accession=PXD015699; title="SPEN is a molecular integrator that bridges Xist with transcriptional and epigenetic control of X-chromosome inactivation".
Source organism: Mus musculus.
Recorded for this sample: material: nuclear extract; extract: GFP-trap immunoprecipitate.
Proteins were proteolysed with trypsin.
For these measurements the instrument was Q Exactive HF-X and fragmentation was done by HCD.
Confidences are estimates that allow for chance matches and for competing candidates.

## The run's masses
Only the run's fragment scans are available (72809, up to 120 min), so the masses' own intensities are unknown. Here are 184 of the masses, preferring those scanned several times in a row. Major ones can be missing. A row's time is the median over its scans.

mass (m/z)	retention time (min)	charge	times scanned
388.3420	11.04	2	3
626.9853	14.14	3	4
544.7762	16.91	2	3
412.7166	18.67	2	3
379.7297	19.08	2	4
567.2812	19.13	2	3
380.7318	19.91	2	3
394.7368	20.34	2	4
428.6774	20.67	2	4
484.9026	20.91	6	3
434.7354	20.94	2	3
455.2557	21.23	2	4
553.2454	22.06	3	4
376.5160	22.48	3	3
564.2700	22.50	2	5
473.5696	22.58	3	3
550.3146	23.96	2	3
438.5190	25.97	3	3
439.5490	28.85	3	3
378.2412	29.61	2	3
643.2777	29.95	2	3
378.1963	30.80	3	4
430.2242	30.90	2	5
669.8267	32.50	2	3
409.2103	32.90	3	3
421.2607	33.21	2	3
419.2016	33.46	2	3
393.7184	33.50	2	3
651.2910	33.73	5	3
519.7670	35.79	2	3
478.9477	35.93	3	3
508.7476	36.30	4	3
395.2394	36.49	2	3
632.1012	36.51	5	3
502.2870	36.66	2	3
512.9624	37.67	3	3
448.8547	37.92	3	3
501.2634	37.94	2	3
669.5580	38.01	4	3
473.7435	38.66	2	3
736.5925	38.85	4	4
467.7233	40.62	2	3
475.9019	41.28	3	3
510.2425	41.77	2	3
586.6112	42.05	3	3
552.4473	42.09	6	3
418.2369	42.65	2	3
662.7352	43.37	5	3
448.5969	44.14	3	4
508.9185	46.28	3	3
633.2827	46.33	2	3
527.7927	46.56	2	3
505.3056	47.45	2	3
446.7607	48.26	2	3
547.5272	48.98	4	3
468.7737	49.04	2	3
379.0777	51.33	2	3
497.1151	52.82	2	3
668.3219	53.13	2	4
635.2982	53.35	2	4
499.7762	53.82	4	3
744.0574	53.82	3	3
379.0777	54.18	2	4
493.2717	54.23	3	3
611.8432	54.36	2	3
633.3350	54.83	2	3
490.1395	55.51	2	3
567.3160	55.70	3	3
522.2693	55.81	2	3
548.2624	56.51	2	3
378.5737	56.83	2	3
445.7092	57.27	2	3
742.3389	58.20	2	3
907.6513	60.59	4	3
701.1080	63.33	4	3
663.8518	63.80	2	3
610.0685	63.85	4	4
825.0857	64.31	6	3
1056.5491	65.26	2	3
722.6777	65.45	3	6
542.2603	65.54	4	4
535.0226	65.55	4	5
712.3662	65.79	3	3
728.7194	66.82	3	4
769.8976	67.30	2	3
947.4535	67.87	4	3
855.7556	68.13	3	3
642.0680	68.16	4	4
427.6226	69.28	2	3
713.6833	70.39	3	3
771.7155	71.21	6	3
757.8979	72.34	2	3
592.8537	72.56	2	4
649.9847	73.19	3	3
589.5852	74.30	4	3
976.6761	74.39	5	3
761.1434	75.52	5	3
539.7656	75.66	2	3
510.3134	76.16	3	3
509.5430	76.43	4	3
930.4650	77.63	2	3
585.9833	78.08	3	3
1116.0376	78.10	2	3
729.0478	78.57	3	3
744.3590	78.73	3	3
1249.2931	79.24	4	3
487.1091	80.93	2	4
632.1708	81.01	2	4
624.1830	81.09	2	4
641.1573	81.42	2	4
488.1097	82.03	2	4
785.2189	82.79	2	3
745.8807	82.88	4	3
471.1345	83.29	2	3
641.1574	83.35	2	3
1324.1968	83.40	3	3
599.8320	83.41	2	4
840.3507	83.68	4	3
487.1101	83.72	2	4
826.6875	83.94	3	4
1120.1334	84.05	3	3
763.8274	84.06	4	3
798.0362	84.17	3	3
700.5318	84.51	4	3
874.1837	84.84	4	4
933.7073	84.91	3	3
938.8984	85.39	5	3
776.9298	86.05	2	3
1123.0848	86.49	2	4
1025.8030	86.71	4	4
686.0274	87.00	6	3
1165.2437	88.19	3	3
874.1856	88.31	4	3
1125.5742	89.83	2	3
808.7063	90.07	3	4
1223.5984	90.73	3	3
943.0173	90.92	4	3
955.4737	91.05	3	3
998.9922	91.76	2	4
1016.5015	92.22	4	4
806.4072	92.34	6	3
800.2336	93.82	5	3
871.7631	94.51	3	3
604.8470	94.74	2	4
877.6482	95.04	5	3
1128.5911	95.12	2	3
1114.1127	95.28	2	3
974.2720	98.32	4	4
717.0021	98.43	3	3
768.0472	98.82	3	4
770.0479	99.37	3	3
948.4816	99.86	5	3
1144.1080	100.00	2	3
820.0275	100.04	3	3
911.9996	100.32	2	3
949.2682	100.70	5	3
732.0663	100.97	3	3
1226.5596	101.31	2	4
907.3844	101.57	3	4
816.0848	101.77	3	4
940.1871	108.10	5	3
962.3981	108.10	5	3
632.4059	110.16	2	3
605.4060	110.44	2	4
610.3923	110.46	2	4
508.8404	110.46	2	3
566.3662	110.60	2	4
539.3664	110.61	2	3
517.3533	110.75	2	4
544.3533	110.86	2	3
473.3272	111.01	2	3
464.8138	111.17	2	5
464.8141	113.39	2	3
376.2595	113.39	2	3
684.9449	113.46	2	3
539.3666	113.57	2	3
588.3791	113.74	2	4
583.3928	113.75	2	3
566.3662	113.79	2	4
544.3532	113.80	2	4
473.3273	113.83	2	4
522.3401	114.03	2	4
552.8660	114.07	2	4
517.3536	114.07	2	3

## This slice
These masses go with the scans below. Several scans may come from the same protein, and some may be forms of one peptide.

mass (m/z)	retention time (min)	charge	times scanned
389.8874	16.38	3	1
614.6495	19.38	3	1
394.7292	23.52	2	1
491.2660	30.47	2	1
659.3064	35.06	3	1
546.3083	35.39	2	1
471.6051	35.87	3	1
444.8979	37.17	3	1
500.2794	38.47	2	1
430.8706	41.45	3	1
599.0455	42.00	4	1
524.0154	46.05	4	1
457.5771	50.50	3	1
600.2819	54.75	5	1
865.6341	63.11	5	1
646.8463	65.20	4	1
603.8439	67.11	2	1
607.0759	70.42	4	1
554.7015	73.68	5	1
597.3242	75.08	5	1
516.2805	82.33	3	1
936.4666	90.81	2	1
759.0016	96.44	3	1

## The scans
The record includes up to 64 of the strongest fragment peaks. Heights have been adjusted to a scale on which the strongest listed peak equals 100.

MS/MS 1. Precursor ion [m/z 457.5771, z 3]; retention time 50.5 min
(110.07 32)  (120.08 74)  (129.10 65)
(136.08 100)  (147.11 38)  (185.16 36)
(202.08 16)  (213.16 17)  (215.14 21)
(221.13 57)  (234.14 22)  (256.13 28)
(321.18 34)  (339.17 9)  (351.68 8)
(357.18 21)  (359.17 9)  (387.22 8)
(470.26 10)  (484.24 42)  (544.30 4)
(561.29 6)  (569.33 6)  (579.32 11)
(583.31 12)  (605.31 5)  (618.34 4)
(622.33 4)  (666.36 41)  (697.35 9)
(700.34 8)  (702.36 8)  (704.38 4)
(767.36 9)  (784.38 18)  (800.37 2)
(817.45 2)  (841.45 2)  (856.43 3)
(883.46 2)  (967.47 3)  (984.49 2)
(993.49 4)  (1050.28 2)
Fragment annotation:
m/z 147.11: y1
m/z 234.14: y2
m/z 321.18: y3
m/z 484.24: y4
m/z 583.31: y5
m/z 697.35: y6
m/z 784.38: y7
m/z 883.46: y8
m/z 984.49: y9
m/z 387.22: b4
m/z 129.10: y1-H2O
m/z 767.36: y7-NH3
m/z 967.47: y9-NH3
m/z 256.13: b3-H2O
m/z 470.26: b5-H2O
m/z 569.33: b6-H2O
m/z 185.16: VL-CO internal
m/z 202.08: SN internal
m/z 213.16: VL internal
m/z 215.14: LT internal
m/z 136.08: imm Y
Ranked matches:
1) SSVLTVSNVYSSK (99%)
From: Zinc finger protein 638 (Znf638, Q61464)

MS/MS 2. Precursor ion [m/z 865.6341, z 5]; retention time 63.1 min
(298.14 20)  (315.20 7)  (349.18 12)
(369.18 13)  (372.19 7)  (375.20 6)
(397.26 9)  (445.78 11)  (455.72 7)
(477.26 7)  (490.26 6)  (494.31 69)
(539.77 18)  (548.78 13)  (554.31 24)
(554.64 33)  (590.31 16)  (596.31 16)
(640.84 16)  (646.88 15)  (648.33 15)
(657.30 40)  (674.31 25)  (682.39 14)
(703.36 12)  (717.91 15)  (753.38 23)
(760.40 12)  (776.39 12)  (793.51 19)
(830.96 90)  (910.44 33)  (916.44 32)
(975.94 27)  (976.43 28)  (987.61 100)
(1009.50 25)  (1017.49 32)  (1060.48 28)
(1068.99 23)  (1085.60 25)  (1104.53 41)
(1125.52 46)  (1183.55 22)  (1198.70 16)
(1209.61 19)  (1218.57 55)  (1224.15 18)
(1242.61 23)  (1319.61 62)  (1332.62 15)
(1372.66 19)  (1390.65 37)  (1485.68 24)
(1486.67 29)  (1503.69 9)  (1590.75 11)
Fragment annotation:
m/z 793.51: y7
m/z 397.26: y7 2+
m/z 445.78: y8 2+
m/z 987.61: y9
m/z 494.31: y9 2+
m/z 646.88: y12 2+
m/z 682.39: y13 2+
m/z 717.91: y14 2+
m/z 830.96: y16 2+
m/z 554.31: y16 3+
m/z 1009.50: b9
m/z 1125.52: b19 2+
m/z 1218.57: b20 2+
m/z 1332.62: b22 2+
m/z 298.14: PEA internal
m/z 369.18: PEAA internal
m/z 372.19: EKN internal
m/z 554.64: y16 3+ M+1
Ranked matches:
1) GLEPPEEEKNPYKEVYTDMWVEPEAAAYAPPPPAKKPR (90%)
From: DNA (cytosine-5)-methyltransferase 3A (Dnmt3a, O88508)

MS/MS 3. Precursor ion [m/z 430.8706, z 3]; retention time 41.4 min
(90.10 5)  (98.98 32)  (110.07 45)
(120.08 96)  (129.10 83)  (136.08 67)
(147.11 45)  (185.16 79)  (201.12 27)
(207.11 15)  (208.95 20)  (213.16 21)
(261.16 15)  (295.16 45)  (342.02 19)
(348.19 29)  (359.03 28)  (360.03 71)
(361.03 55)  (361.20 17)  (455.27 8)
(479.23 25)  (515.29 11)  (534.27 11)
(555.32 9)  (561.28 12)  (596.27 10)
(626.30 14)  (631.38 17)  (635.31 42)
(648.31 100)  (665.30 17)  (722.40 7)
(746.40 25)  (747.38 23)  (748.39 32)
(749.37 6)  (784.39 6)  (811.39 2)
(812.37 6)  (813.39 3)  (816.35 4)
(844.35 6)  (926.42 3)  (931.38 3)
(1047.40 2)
Fragment annotation:
m/z 147.11: y1
m/z 261.16: y2
m/z 348.19: y3
m/z 479.23: y4
m/z 626.30: y5
m/z 596.27: y9 2+
m/z 534.27: b4
m/z 665.30: b5
m/z 812.37: b6
m/z 129.10: y1-H2O
m/z 784.39: a6
m/z 120.08: imm F
m/z 136.08: imm Y
Ranked matches:
1) VDRYMFMSNK (99%)
From: Zinc finger protein 638 (Znf638, Q61464)

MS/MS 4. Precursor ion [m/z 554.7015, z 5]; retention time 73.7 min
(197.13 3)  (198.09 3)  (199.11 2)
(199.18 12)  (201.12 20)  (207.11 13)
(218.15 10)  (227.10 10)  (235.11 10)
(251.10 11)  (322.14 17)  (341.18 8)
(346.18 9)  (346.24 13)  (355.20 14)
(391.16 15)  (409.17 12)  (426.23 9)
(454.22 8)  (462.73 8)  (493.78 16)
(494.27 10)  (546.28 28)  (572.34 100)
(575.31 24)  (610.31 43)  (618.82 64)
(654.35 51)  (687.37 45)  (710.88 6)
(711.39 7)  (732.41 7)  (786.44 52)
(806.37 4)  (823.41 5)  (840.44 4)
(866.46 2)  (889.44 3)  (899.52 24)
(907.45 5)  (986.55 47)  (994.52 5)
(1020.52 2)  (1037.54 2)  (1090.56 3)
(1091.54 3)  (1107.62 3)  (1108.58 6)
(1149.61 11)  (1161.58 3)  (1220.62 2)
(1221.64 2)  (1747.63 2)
Fragment annotation:
m/z 218.15: y2
m/z 346.24: y3
m/z 572.34: y5
m/z 687.37: y6
m/z 786.44: y7
m/z 899.52: y8
m/z 986.55: y9
m/z 493.78: y9 2+
m/z 1149.61: y10
m/z 575.31: y10 2+
m/z 654.35: y12 2+
m/z 710.88: y13 2+
m/z 823.41: b7
m/z 462.73: b8 2+
m/z 1037.54: b9
m/z 1108.58: b10
m/z 618.82: b11 2+
m/z 201.12: y2-NH3
m/z 806.37: b7-NH3
m/z 454.22: b8-NH3 2+
m/z 1090.56: b10-H2O
m/z 1091.54: b10-NH3
m/z 546.28: b10-NH3 2+
m/z 610.31: b11-NH3 2+
m/z 199.11: PE-CO internal
m/z 207.11: AY-CO internal
m/z 227.10: PE internal
m/z 235.11: AY internal
m/z 251.10: YS internal
m/z 322.14: SAY internal
m/z 355.20: PEK internal
m/z 409.17: SAYS internal
m/z 426.23: PEKA internal
m/z 494.27: KDIH internal
m/z 711.39: y13 2+ M+1
Ranked matches:
1) QNSKDIHTLAQLISAYSLVDPEKAK (99%)
From: Signal recognition particle subunit SRP72 (Srp72, F8VQC1)

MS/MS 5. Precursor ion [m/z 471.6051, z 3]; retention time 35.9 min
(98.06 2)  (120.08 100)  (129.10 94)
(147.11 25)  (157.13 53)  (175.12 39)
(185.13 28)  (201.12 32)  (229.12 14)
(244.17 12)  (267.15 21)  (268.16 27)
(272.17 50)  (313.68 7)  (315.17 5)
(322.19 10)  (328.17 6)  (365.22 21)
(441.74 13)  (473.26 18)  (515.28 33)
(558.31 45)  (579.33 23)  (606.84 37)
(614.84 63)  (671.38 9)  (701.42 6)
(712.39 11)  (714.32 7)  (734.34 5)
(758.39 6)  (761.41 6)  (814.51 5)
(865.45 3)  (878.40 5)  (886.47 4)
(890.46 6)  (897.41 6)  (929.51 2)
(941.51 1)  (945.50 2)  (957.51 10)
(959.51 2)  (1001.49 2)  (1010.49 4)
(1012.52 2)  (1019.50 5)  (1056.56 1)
Fragment annotation:
m/z 175.12: y1
m/z 272.17: y2
m/z 441.74: y7 2+
m/z 515.28: y8 2+
m/z 579.33: y9 2+
m/z 614.84: y10 2+
m/z 671.38: y11 2+
m/z 185.13: b2
m/z 865.45: y7-NH3
m/z 1012.52: y8-NH3
m/z 157.13: a2
m/z 201.12: VE-CO internal
m/z 229.12: VE internal
m/z 120.08: imm F
Ranked matches:
1) ALAKFPERVEPR (99%)
From: Small subunit processome component 20 homolog (Utp20, Q5XG71)

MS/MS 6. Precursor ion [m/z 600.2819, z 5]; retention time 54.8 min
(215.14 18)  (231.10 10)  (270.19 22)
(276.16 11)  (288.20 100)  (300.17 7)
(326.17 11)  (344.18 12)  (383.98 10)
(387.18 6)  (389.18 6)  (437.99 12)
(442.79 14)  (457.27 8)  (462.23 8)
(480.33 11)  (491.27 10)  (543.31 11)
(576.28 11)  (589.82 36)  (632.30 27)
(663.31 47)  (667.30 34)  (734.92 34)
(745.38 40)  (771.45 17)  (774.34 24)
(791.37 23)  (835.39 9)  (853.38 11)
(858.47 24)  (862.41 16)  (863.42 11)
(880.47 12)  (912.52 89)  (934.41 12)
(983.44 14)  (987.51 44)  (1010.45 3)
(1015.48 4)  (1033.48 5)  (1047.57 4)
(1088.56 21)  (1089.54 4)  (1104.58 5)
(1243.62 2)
Fragment annotation:
m/z 462.23: y3
m/z 576.28: y4
m/z 663.31: y5
m/z 791.37: y6
m/z 862.41: y7
m/z 983.44: b17 2+
m/z 774.34: y6-NH3
m/z 387.18: y6-H2O 2+
m/z 1015.48: y9-NH3
Ranked matches:
1) NSQDDYDEERKTNLSAVVAAQSNWEK (60%)
From: Signal recognition particle subunit SRP72 (Srp72, F8VQC1), if the peptide is right

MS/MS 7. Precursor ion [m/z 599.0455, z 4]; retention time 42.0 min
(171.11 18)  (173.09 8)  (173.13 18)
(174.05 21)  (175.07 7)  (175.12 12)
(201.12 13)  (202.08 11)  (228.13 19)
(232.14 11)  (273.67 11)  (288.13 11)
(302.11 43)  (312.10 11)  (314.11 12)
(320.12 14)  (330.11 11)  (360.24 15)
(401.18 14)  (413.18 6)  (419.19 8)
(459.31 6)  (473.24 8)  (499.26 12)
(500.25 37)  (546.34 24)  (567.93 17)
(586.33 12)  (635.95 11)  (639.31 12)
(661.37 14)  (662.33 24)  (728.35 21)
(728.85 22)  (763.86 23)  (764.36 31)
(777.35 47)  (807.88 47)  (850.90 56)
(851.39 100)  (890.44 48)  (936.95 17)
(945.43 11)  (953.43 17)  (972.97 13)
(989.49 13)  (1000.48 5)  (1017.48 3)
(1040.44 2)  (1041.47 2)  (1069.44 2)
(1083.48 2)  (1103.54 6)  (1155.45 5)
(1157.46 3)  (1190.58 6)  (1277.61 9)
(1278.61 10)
Fragment annotation:
m/z 499.26: y5
m/z 662.33: y6
m/z 777.35: y7
m/z 890.44: y8
m/z 989.49: y9
m/z 1103.54: y10
m/z 1190.58: y11
m/z 1277.61: y12
m/z 639.31: y12 2+
m/z 473.24: b4
m/z 586.33: b5
m/z 1017.48: b9
m/z 500.25: b9-H2O 2+
m/z 1278.61: y12 M+1
Ranked matches:
1) NKETLSNETVSSNVIDYGHASK (99%)
From: Zinc finger protein 638 (Znf638, Q61464)

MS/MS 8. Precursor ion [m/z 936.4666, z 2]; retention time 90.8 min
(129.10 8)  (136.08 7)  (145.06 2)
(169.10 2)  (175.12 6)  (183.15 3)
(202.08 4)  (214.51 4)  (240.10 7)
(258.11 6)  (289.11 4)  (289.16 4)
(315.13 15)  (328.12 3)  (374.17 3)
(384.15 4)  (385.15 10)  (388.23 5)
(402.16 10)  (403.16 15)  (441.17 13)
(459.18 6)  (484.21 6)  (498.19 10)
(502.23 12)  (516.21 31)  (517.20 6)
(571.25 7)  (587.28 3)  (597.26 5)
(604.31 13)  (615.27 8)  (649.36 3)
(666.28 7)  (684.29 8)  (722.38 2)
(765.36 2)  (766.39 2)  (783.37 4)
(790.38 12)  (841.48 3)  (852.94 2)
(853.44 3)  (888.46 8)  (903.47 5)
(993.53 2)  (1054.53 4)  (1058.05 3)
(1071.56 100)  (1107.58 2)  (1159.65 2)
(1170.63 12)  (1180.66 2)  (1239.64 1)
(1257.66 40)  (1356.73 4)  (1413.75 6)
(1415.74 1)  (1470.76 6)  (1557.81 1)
Fragment annotation:
m/z 175.12: y1
m/z 289.16: y2
m/z 388.23: y3
m/z 604.31: y5
m/z 790.38: y6
m/z 903.47: y7
m/z 1071.56: y9
m/z 1170.63: y10
m/z 1257.66: y11
m/z 1356.73: y12
m/z 1413.75: y13
m/z 1470.76: y14
m/z 1557.81: y15
m/z 258.11: b3
m/z 315.13: b4
m/z 402.16: b5
m/z 459.18: b6
m/z 516.21: b7
m/z 615.27: b8
m/z 587.28: y5-NH3
m/z 1054.53: y9-NH3
m/z 1239.64: y11-H2O
m/z 240.10: b3-H2O
m/z 384.15: b5-H2O
m/z 441.17: b6-H2O
m/z 498.19: b7-H2O
m/z 597.26: b8-H2O
m/z 684.29: b9-H2O
m/z 374.17: a5
m/z 145.06: SG internal
m/z 169.10: PA internal
m/z 202.08: SGG internal
m/z 289.11: SGGS internal
m/z 403.16: WSE internal
m/z 502.23: WSEV internal
Ranked matches:
1) (ac)-ASGGSGGVSVPALWSEVNR (99%)
From: Signal recognition particle subunit SRP72 (Srp72, F8VQC1)

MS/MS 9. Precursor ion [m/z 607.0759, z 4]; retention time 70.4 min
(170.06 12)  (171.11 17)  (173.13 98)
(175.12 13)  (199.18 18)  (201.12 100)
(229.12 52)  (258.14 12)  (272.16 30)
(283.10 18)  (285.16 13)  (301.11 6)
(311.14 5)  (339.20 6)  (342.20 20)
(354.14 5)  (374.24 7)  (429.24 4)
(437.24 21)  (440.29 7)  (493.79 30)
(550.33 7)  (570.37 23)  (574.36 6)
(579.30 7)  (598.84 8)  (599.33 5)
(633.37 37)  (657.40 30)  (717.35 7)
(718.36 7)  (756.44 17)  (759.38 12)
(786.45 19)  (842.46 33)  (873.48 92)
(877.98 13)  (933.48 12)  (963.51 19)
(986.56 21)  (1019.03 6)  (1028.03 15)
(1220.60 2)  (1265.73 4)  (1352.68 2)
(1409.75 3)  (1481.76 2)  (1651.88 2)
Fragment annotation:
m/z 374.24: y3
m/z 1265.73: y11
m/z 633.37: y11 2+
m/z 756.44: y13 2+
m/z 842.46: y15 2+
m/z 877.98: y16 2+
m/z 963.51: y18 2+
m/z 1028.03: y19 2+
m/z 201.12: b2
m/z 272.16: b3
m/z 258.14: y2-NH3
m/z 1019.03: y19-H2O 2+
m/z 173.13: a2
m/z 171.11: AV internal
m/z 229.12: VE internal
m/z 283.10: EGN-H2O internal
m/z 301.11: EGN internal
Ranked matches:
1) SLAVEGNAGDFVGLDRLHSLVQK (90%)
From: Zinc finger protein 518B (Znf518b, B2RRE4)

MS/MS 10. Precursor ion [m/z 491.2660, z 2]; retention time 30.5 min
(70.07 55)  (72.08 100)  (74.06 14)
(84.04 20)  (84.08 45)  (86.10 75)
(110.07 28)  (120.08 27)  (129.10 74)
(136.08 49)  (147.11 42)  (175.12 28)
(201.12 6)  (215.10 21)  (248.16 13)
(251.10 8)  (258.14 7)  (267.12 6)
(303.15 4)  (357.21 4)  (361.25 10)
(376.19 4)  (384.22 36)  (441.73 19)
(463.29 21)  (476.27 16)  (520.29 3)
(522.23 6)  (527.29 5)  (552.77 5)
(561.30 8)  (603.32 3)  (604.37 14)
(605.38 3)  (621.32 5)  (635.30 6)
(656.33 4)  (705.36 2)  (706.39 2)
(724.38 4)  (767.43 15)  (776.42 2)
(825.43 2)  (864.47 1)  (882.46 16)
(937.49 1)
Fragment annotation:
m/z 147.11: y1
m/z 248.16: y2
m/z 476.27: y4
m/z 604.37: y5
m/z 767.43: y6
m/z 384.22: y6 2+
m/z 882.46: y7
m/z 441.73: y7 2+
m/z 215.10: b2
m/z 129.10: y1-H2O
m/z 357.21: KDI internal
m/z 72.08: imm V
m/z 74.06: imm T
m/z 84.08: imm K-NH3
m/z 86.10: imm L/I
m/z 136.08: imm Y
Ranked matches:
1) VDYKDITK (99%)
From: Zinc finger protein 638 (Znf638, Q61464)

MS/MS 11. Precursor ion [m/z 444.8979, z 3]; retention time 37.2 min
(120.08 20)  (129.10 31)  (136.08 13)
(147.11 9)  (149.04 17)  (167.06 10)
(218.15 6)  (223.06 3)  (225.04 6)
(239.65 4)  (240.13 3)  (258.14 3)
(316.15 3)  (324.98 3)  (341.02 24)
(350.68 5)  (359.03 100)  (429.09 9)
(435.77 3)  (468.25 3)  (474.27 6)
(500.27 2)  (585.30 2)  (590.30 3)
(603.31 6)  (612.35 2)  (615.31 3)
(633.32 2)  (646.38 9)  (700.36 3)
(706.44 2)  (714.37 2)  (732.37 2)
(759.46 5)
Fragment annotation:
m/z 147.11: y1
m/z 474.27: y4
m/z 603.31: y5
m/z 700.36: y6
m/z 350.68: y6 2+
m/z 258.14: b2
m/z 633.32: b5
m/z 129.10: y1-H2O
m/z 585.30: y5-H2O
m/z 240.13: b2-H2O
m/z 468.25: b4-H2O
m/z 615.31: b5-H2O
m/z 120.08: imm F
Ranked matches:
1) EKLDFPEAQQK (99%)
From: Zinc finger protein 638 (Znf638, Q61464)

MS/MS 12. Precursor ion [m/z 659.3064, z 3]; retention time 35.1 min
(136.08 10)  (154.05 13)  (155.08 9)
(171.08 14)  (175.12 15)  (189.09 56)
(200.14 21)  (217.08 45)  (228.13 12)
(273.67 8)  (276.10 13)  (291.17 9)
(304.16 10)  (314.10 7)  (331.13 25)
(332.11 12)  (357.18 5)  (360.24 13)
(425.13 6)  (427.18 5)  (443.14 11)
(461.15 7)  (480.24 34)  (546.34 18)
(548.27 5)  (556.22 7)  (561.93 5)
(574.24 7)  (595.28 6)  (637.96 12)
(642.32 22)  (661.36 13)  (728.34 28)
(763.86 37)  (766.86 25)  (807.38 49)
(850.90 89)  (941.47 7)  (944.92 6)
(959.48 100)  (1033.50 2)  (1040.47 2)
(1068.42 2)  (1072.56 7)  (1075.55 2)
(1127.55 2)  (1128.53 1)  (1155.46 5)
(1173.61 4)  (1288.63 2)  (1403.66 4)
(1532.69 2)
Fragment annotation:
m/z 291.17: y3
m/z 548.27: y5
m/z 959.48: y9
m/z 480.24: y9 2+
m/z 1072.56: y10
m/z 1173.61: y11
m/z 1288.63: y12
m/z 1403.66: y13
m/z 766.86: y14 2+
m/z 217.08: b2
m/z 331.13: b3
m/z 941.47: y9-H2O
m/z 314.10: b3-NH3
m/z 427.18: b4-NH3
m/z 556.22: b5-NH3
m/z 189.09: a2
m/z 200.14: NL-CO internal
m/z 228.13: NL internal
m/z 332.11: DDT internal
m/z 357.18: ENL internal
m/z 461.15: EDDT internal
Ranked matches:
1) SENLEDDTLPEGKQESGK (99%)
From: Zinc finger protein 638 (Znf638, Q61464)

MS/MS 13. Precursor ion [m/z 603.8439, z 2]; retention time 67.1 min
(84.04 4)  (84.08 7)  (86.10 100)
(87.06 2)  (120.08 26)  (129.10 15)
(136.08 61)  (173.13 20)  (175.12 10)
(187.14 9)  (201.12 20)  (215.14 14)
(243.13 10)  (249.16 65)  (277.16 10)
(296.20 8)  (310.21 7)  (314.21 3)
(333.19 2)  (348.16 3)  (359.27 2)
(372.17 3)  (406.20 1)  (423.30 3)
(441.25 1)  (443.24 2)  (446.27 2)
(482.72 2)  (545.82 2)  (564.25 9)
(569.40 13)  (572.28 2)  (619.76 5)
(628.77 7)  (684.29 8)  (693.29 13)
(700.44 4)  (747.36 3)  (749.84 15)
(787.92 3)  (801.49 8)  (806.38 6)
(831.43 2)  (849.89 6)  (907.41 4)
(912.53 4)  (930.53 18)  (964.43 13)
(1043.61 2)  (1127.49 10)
Fragment annotation:
m/z 359.27: y3
m/z 569.40: y5
m/z 700.44: y6
m/z 801.49: y7
m/z 930.53: y8
m/z 1043.61: y9
m/z 277.16: b2
m/z 406.20: b3
m/z 129.10: y1-H2O
m/z 912.53: y8-H2O
m/z 249.16: a2
m/z 215.14: IE-CO internal
m/z 243.13: IE internal
m/z 310.21: PLV internal
m/z 423.30: PLVI internal
m/z 441.25: MPLV internal
m/z 84.04: imm E-H2O
m/z 84.08: imm K-NH3
m/z 86.10: imm L/I
m/z 136.08: imm Y
Ranked matches:
1) YIETMPLVIK (99%)
From: Zinc finger protein 638 (Znf638, Q61464)

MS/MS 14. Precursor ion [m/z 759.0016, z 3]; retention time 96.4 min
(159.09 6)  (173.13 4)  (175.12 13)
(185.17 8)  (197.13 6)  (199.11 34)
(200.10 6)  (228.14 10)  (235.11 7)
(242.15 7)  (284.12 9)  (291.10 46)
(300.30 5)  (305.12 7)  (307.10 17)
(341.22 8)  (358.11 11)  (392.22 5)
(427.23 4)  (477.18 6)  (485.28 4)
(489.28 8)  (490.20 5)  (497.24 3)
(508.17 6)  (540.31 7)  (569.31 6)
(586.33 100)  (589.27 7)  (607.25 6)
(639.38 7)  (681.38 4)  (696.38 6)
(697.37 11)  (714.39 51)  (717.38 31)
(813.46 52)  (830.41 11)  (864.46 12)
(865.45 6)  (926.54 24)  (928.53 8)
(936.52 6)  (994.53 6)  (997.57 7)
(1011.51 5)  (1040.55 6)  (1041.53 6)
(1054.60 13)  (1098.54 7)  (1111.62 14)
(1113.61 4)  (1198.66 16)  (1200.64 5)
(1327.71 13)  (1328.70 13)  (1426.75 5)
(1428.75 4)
Fragment annotation:
m/z 392.22: y4
m/z 717.38: y7
m/z 864.46: y8
m/z 1011.51: y9
m/z 1098.54: y10
m/z 358.11: b3
Ranked matches:
1) (pyro)-QMDFPGESSSQSFFPVESGTK (90%)
From: Zinc finger protein 638 (Znf638, Q61464)

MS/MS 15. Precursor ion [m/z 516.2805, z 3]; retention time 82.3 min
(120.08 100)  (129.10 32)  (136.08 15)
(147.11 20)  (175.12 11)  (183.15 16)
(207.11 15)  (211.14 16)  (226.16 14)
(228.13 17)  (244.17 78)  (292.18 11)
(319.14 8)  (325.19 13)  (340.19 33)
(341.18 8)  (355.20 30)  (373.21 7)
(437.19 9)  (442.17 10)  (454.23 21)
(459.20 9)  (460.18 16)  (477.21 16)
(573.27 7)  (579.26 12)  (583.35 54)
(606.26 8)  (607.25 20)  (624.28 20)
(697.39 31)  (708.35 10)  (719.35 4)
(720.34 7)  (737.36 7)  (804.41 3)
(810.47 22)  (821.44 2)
Fragment annotation:
m/z 147.11: y1
m/z 244.17: y2
m/z 373.21: y3
m/z 583.35: y5
m/z 292.18: y5 2+
m/z 697.39: y6
m/z 810.47: y7
m/z 477.21: b5
m/z 624.28: b6
m/z 737.36: b7
m/z 129.10: y1-H2O
m/z 226.16: y2-H2O
m/z 355.20: y3-H2O
m/z 459.20: b5-H2O
m/z 460.18: b5-NH3
m/z 606.26: b6-H2O
m/z 607.25: b6-NH3
m/z 719.35: b7-H2O
m/z 720.34: b7-NH3
m/z 207.11: a2
m/z 183.15: PL-CO internal
m/z 211.14: PL internal
m/z 228.13: IN internal
m/z 319.14: GNF internal
m/z 325.19: INP internal
m/z 340.19: PLE internal
m/z 454.23: NPLE internal
m/z 120.08: imm F
Ranked matches:
1) FSAGNFLINPLEPK (99%)
From: SRSF protein kinase 1 (Srpk1, O70551)

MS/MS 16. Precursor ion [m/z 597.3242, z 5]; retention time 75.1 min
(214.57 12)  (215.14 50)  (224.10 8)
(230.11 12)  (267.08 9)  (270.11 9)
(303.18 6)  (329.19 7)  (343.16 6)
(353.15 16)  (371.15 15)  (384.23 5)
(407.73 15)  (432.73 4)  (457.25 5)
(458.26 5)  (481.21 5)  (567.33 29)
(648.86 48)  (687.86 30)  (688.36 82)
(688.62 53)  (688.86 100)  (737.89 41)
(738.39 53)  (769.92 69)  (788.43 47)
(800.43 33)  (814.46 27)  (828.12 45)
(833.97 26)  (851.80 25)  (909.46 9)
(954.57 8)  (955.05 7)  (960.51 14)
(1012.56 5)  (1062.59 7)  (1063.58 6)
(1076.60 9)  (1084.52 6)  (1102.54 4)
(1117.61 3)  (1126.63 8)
Fragment annotation:
m/z 567.33: y9 2+
m/z 648.86: y10 2+
m/z 769.92: y12 2+
m/z 833.97: y13 2+
m/z 954.57: y15 2+
m/z 1062.59: y17 2+
m/z 1126.63: y18 2+
m/z 215.14: b2
m/z 1117.61: y18-H2O 2+
m/z 458.26: TDKL internal
Ranked matches:
1) TIESATQQTDKLKELYGQVLYRLER (90%)
From: Signal recognition particle subunit SRP72 (Srp72, F8VQC1)

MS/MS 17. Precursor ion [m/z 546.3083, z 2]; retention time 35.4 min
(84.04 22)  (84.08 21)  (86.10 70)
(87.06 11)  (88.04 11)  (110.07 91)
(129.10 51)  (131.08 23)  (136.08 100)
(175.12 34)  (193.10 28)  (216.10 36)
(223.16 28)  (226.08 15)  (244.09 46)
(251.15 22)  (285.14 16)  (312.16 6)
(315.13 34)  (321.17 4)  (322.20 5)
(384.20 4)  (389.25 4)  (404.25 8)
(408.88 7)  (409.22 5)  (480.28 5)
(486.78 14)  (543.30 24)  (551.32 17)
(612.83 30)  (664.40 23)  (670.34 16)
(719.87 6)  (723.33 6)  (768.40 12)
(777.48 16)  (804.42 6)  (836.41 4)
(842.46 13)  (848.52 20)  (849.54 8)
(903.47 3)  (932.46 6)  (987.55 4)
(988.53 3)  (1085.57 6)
Fragment annotation:
m/z 404.25: y3
m/z 551.32: y4
m/z 664.40: y5
m/z 777.48: y6
m/z 389.25: y6 2+
m/z 848.52: y7
m/z 244.09: b2
m/z 315.13: b3
m/z 129.10: y1-H2O
m/z 480.28: y8-H2O 2+
m/z 226.08: b2-H2O
m/z 87.06: a1
m/z 216.10: a2
m/z 84.04: imm E-H2O
m/z 84.08: imm K-NH3
m/z 86.10: imm L/I
Ranked matches:
1) NEAIIFKEK (99%)
From: Zinc finger protein 638 (Znf638, Q61464)

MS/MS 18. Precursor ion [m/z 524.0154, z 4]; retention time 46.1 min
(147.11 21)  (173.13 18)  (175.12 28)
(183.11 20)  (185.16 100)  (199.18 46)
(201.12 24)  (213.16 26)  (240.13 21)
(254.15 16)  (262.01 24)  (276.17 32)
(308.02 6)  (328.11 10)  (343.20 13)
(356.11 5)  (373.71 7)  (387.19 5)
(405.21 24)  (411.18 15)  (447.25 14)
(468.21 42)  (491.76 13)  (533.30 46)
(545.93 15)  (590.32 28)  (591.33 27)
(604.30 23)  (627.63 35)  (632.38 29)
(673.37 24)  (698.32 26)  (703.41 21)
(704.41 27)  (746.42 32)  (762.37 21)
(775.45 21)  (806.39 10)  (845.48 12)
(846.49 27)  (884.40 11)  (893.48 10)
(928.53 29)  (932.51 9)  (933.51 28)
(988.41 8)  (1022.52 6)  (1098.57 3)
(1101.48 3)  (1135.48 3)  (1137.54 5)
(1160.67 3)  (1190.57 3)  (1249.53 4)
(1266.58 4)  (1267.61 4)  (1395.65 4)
Fragment annotation:
m/z 175.12: y1
m/z 276.17: y2
m/z 405.21: y3
m/z 533.30: y4
m/z 632.38: y5
m/z 746.42: y6
m/z 373.71: y6 2+
m/z 893.48: y7
m/z 447.25: y7 2+
m/z 1022.52: y8
m/z 1137.54: y9
m/z 1266.58: y10
m/z 1395.65: y11
m/z 698.32: y11 2+
m/z 762.37: y12 2+
m/z 884.40: y14 2+
m/z 627.63: y15 3+
m/z 213.16: b2
m/z 185.16: a2
m/z 387.19: EKE internal
Ranked matches:
1) VILDEKEEDEFNVKETR (99%)
From: Zinc finger protein 638 (Znf638, Q61464)

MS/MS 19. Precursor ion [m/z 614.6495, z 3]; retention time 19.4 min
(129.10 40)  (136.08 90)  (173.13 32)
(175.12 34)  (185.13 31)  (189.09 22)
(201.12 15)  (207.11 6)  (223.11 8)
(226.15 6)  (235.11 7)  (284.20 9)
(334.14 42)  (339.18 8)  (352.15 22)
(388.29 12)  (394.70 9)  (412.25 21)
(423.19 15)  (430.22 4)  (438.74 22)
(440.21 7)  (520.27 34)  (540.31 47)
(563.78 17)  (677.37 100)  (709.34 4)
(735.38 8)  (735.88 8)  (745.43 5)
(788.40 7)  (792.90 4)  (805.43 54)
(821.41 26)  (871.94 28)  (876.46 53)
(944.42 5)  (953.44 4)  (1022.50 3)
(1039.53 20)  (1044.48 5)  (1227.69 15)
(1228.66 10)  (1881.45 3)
Fragment annotation:
m/z 388.29: y3
m/z 745.43: y7
m/z 735.38: y13 2+
m/z 792.90: y14 2+
m/z 821.41: y15 2+
m/z 871.94: y16 2+
m/z 201.12: b2
m/z 129.10: y1-H2O
m/z 173.13: a2
m/z 735.88: y13 2+ M+1
Ranked matches:
1) VTGDNQPKEQGQGDLKK (90%)
From: Signal recognition particle subunit SRP72 (Srp72, F8VQC1)

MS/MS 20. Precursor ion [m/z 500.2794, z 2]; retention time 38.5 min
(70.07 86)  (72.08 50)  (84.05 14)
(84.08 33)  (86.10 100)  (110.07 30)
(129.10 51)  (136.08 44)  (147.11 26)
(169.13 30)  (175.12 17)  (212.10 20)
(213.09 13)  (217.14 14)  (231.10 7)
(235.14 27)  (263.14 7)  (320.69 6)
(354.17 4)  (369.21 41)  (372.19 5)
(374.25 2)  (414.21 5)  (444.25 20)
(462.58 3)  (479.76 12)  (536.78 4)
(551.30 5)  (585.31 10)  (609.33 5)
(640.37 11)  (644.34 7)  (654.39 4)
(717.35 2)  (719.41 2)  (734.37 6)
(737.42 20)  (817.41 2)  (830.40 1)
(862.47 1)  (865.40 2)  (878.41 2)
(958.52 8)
Fragment annotation:
m/z 147.11: y1
m/z 444.25: y4
m/z 640.37: y6
m/z 320.69: y6 2+
m/z 737.42: y7
m/z 369.21: y7 2+
m/z 263.14: b2
m/z 129.10: y1-H2O
m/z 719.41: y7-H2O
m/z 235.14: a2
m/z 70.07: imm P
m/z 72.08: imm V
m/z 84.05: imm E-H2O
m/z 84.08: imm K-NH3
m/z 136.08: imm Y
Ranked matches:
1) VYPPVPAEK (65%)
From: DNA (cytosine-5)-methyltransferase 3A (Dnmt3a, O88508), if the peptide is right

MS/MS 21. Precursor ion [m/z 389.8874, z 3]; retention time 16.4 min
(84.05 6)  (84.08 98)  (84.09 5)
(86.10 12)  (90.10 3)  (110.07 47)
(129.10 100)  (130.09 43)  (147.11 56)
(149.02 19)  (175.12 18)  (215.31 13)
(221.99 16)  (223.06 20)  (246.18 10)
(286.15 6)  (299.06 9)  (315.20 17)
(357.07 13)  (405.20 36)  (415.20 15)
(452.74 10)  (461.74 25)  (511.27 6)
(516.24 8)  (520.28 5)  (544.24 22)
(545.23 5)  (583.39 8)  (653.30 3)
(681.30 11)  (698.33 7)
Fragment annotation:
m/z 147.11: y1
m/z 246.18: y2
m/z 286.15: b2
m/z 415.20: b3
m/z 544.24: b4
m/z 681.30: b5
m/z 405.20: b6 2+
m/z 461.74: b7 2+
m/z 511.27: b8 2+
m/z 129.10: y1-H2O
m/z 130.09: y1-NH3
m/z 452.74: b7-H2O 2+
m/z 516.24: a4
m/z 653.30: a5
m/z 84.05: imm E-H2O
m/z 84.08: imm K-NH3
m/z 86.10: imm L/I
m/z 110.07: imm H
Ranked matches:
1) REEEHKLVK (99%)
From: Small subunit processome component 20 homolog (Utp20, Q5XG71)

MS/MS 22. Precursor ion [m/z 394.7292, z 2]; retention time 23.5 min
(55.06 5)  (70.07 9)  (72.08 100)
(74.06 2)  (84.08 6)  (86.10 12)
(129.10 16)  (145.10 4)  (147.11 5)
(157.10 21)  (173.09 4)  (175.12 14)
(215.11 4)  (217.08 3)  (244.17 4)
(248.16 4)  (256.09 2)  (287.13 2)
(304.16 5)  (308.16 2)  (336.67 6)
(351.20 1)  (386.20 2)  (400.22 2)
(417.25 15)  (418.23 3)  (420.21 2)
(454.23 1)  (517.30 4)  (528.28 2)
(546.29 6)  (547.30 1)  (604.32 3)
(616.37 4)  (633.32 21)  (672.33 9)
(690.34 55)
Fragment annotation:
m/z 147.11: y1
m/z 244.17: y2
m/z 418.23: y4
m/z 517.30: y5
m/z 616.37: y6
m/z 173.09: b2
m/z 129.10: y1-H2O
m/z 400.22: y4-H2O
m/z 145.10: a2
m/z 70.07: imm P
m/z 72.08: imm V
m/z 74.06: imm T
m/z 84.08: imm K-NH3
Ranked matches:
1) ATVVSSPK (99%)
From: Zinc finger protein 638 (Znf638, Q61464)
Apparently also in the isolation window: VGSEIER, 2+, precursor 395.21. Ions: b2 157.10, y1 175.12, y2 304.16, y3 417.25, y4 546.29, y5 633.32, y6 690.34

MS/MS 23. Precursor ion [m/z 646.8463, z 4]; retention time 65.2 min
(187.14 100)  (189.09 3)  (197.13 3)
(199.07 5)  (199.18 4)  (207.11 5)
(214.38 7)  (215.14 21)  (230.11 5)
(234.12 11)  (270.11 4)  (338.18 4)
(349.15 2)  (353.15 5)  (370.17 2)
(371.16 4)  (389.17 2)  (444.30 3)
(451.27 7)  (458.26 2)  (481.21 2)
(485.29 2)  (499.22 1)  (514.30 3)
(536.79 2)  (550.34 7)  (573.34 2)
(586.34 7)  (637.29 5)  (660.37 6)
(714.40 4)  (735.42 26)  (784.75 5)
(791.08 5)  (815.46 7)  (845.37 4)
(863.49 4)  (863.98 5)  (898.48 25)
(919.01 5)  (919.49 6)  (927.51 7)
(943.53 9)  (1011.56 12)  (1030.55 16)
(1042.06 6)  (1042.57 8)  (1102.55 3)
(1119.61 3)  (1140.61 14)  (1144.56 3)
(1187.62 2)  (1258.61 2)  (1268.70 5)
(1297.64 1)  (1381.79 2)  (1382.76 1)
Against scan 16, the neutral mass is about 398.23 Da lighter. Recurring here: that scan's b2. Moved by the same mass, divided by the ion's charge: scan 16's y17 2+ to 863.49 (y14 2+ here), y18 2+ to 927.51 (y15 2+ here).
Fragment annotation:
m/z 338.18: y2
m/z 451.27: y3
m/z 550.34: y4
m/z 735.42: y6
m/z 898.48: y7
m/z 1011.56: y8
m/z 1140.61: y9
m/z 1268.70: y10
m/z 1381.79: y11
m/z 863.49: y14 2+
m/z 927.51: y15 2+
m/z 1042.06: y17 2+
m/z 215.14: b2
m/z 197.13: b2-H2O
m/z 187.14: a2
m/z 230.11: TQ internal
m/z 349.15: YGQ internal
m/z 458.26: TDKL internal
m/z 1042.57: y17 2+ M+1
Ranked matches:
1) TIESATQQTDKLKELYGQVLYR (99%)
From: Signal recognition particle subunit SRP72 (Srp72, F8VQC1)

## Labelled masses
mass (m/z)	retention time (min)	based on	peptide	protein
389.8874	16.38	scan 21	REEEHKLVK	Utp20
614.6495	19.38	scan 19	VTGDNQPKEQGQGDLKK	Srp72
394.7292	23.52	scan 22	ATVVSSPK	Znf638
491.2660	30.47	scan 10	VDYKDITK	Znf638
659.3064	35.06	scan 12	SENLEDDTLPEGKQESGK	Znf638
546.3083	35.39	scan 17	NEAIIFKEK	Znf638
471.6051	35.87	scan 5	ALAKFPERVEPR	Utp20
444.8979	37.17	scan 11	EKLDFPEAQQK	Znf638
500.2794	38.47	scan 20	VYPPVPAEK (uncertain)	Dnmt3a, if the peptide is right
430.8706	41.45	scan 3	VDRYMFMSNK	Znf638
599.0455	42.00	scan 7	NKETLSNETVSSNVIDYGHASK	Znf638
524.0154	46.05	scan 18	VILDEKEEDEFNVKETR	Znf638
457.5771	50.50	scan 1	SSVLTVSNVYSSK	Znf638
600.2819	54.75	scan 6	NSQDDYDEERKTNLSAVVAAQSNWEK (uncertain)	Srp72, if the peptide is right
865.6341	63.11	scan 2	GLEPPEEEKNPYKEVYTDMWVEPEAAAYAPPPPAKKPR	Dnmt3a
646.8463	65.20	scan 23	TIESATQQTDKLKELYGQVLYR	Srp72
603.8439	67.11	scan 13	YIETMPLVIK	Znf638
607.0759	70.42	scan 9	SLAVEGNAGDFVGLDRLHSLVQK	Znf518b
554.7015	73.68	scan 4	QNSKDIHTLAQLISAYSLVDPEKAK	Srp72
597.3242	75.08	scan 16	TIESATQQTDKLKELYGQVLYRLER	Srp72
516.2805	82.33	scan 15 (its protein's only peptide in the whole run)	FSAGNFLINPLEPK	Srpk1 (rests on one peptide)
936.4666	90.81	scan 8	(ac)-ASGGSGGVSVPALWSEVNR	Srp72
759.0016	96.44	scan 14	(pyro)-QMDFPGESSSQSFFPVESGTK	Znf638

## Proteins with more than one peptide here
- Scans 1, 3, 7, 10, 11, 12, 13, 14, 17, 18 and 22: 11 peptides of Zinc finger protein 638 (Znf638, Q61464). These scans cover residues 85-95, 195-216, 271-291, 641-658, 731-740, 1031-1040, 1303-1319, 1332-1340, 1378-1390, 1395-1402 and 1478-1485 of its 1960 residues.
- Scans 4, 8, 16, 19 and 23: 5 peptides of Signal recognition particle subunit SRP72 (Srp72, F8VQC1). These scans cover residues 2-20, 100-124, 476-500 and 537-553 of its 671 residues. Scan 6 may belong here too.
- Scans 5 and 21: 2 peptides of Small subunit processome component 20 homolog (Utp20, Q5XG71). These scans cover residues 827-838 and 1801-1809 of its 2788 residues.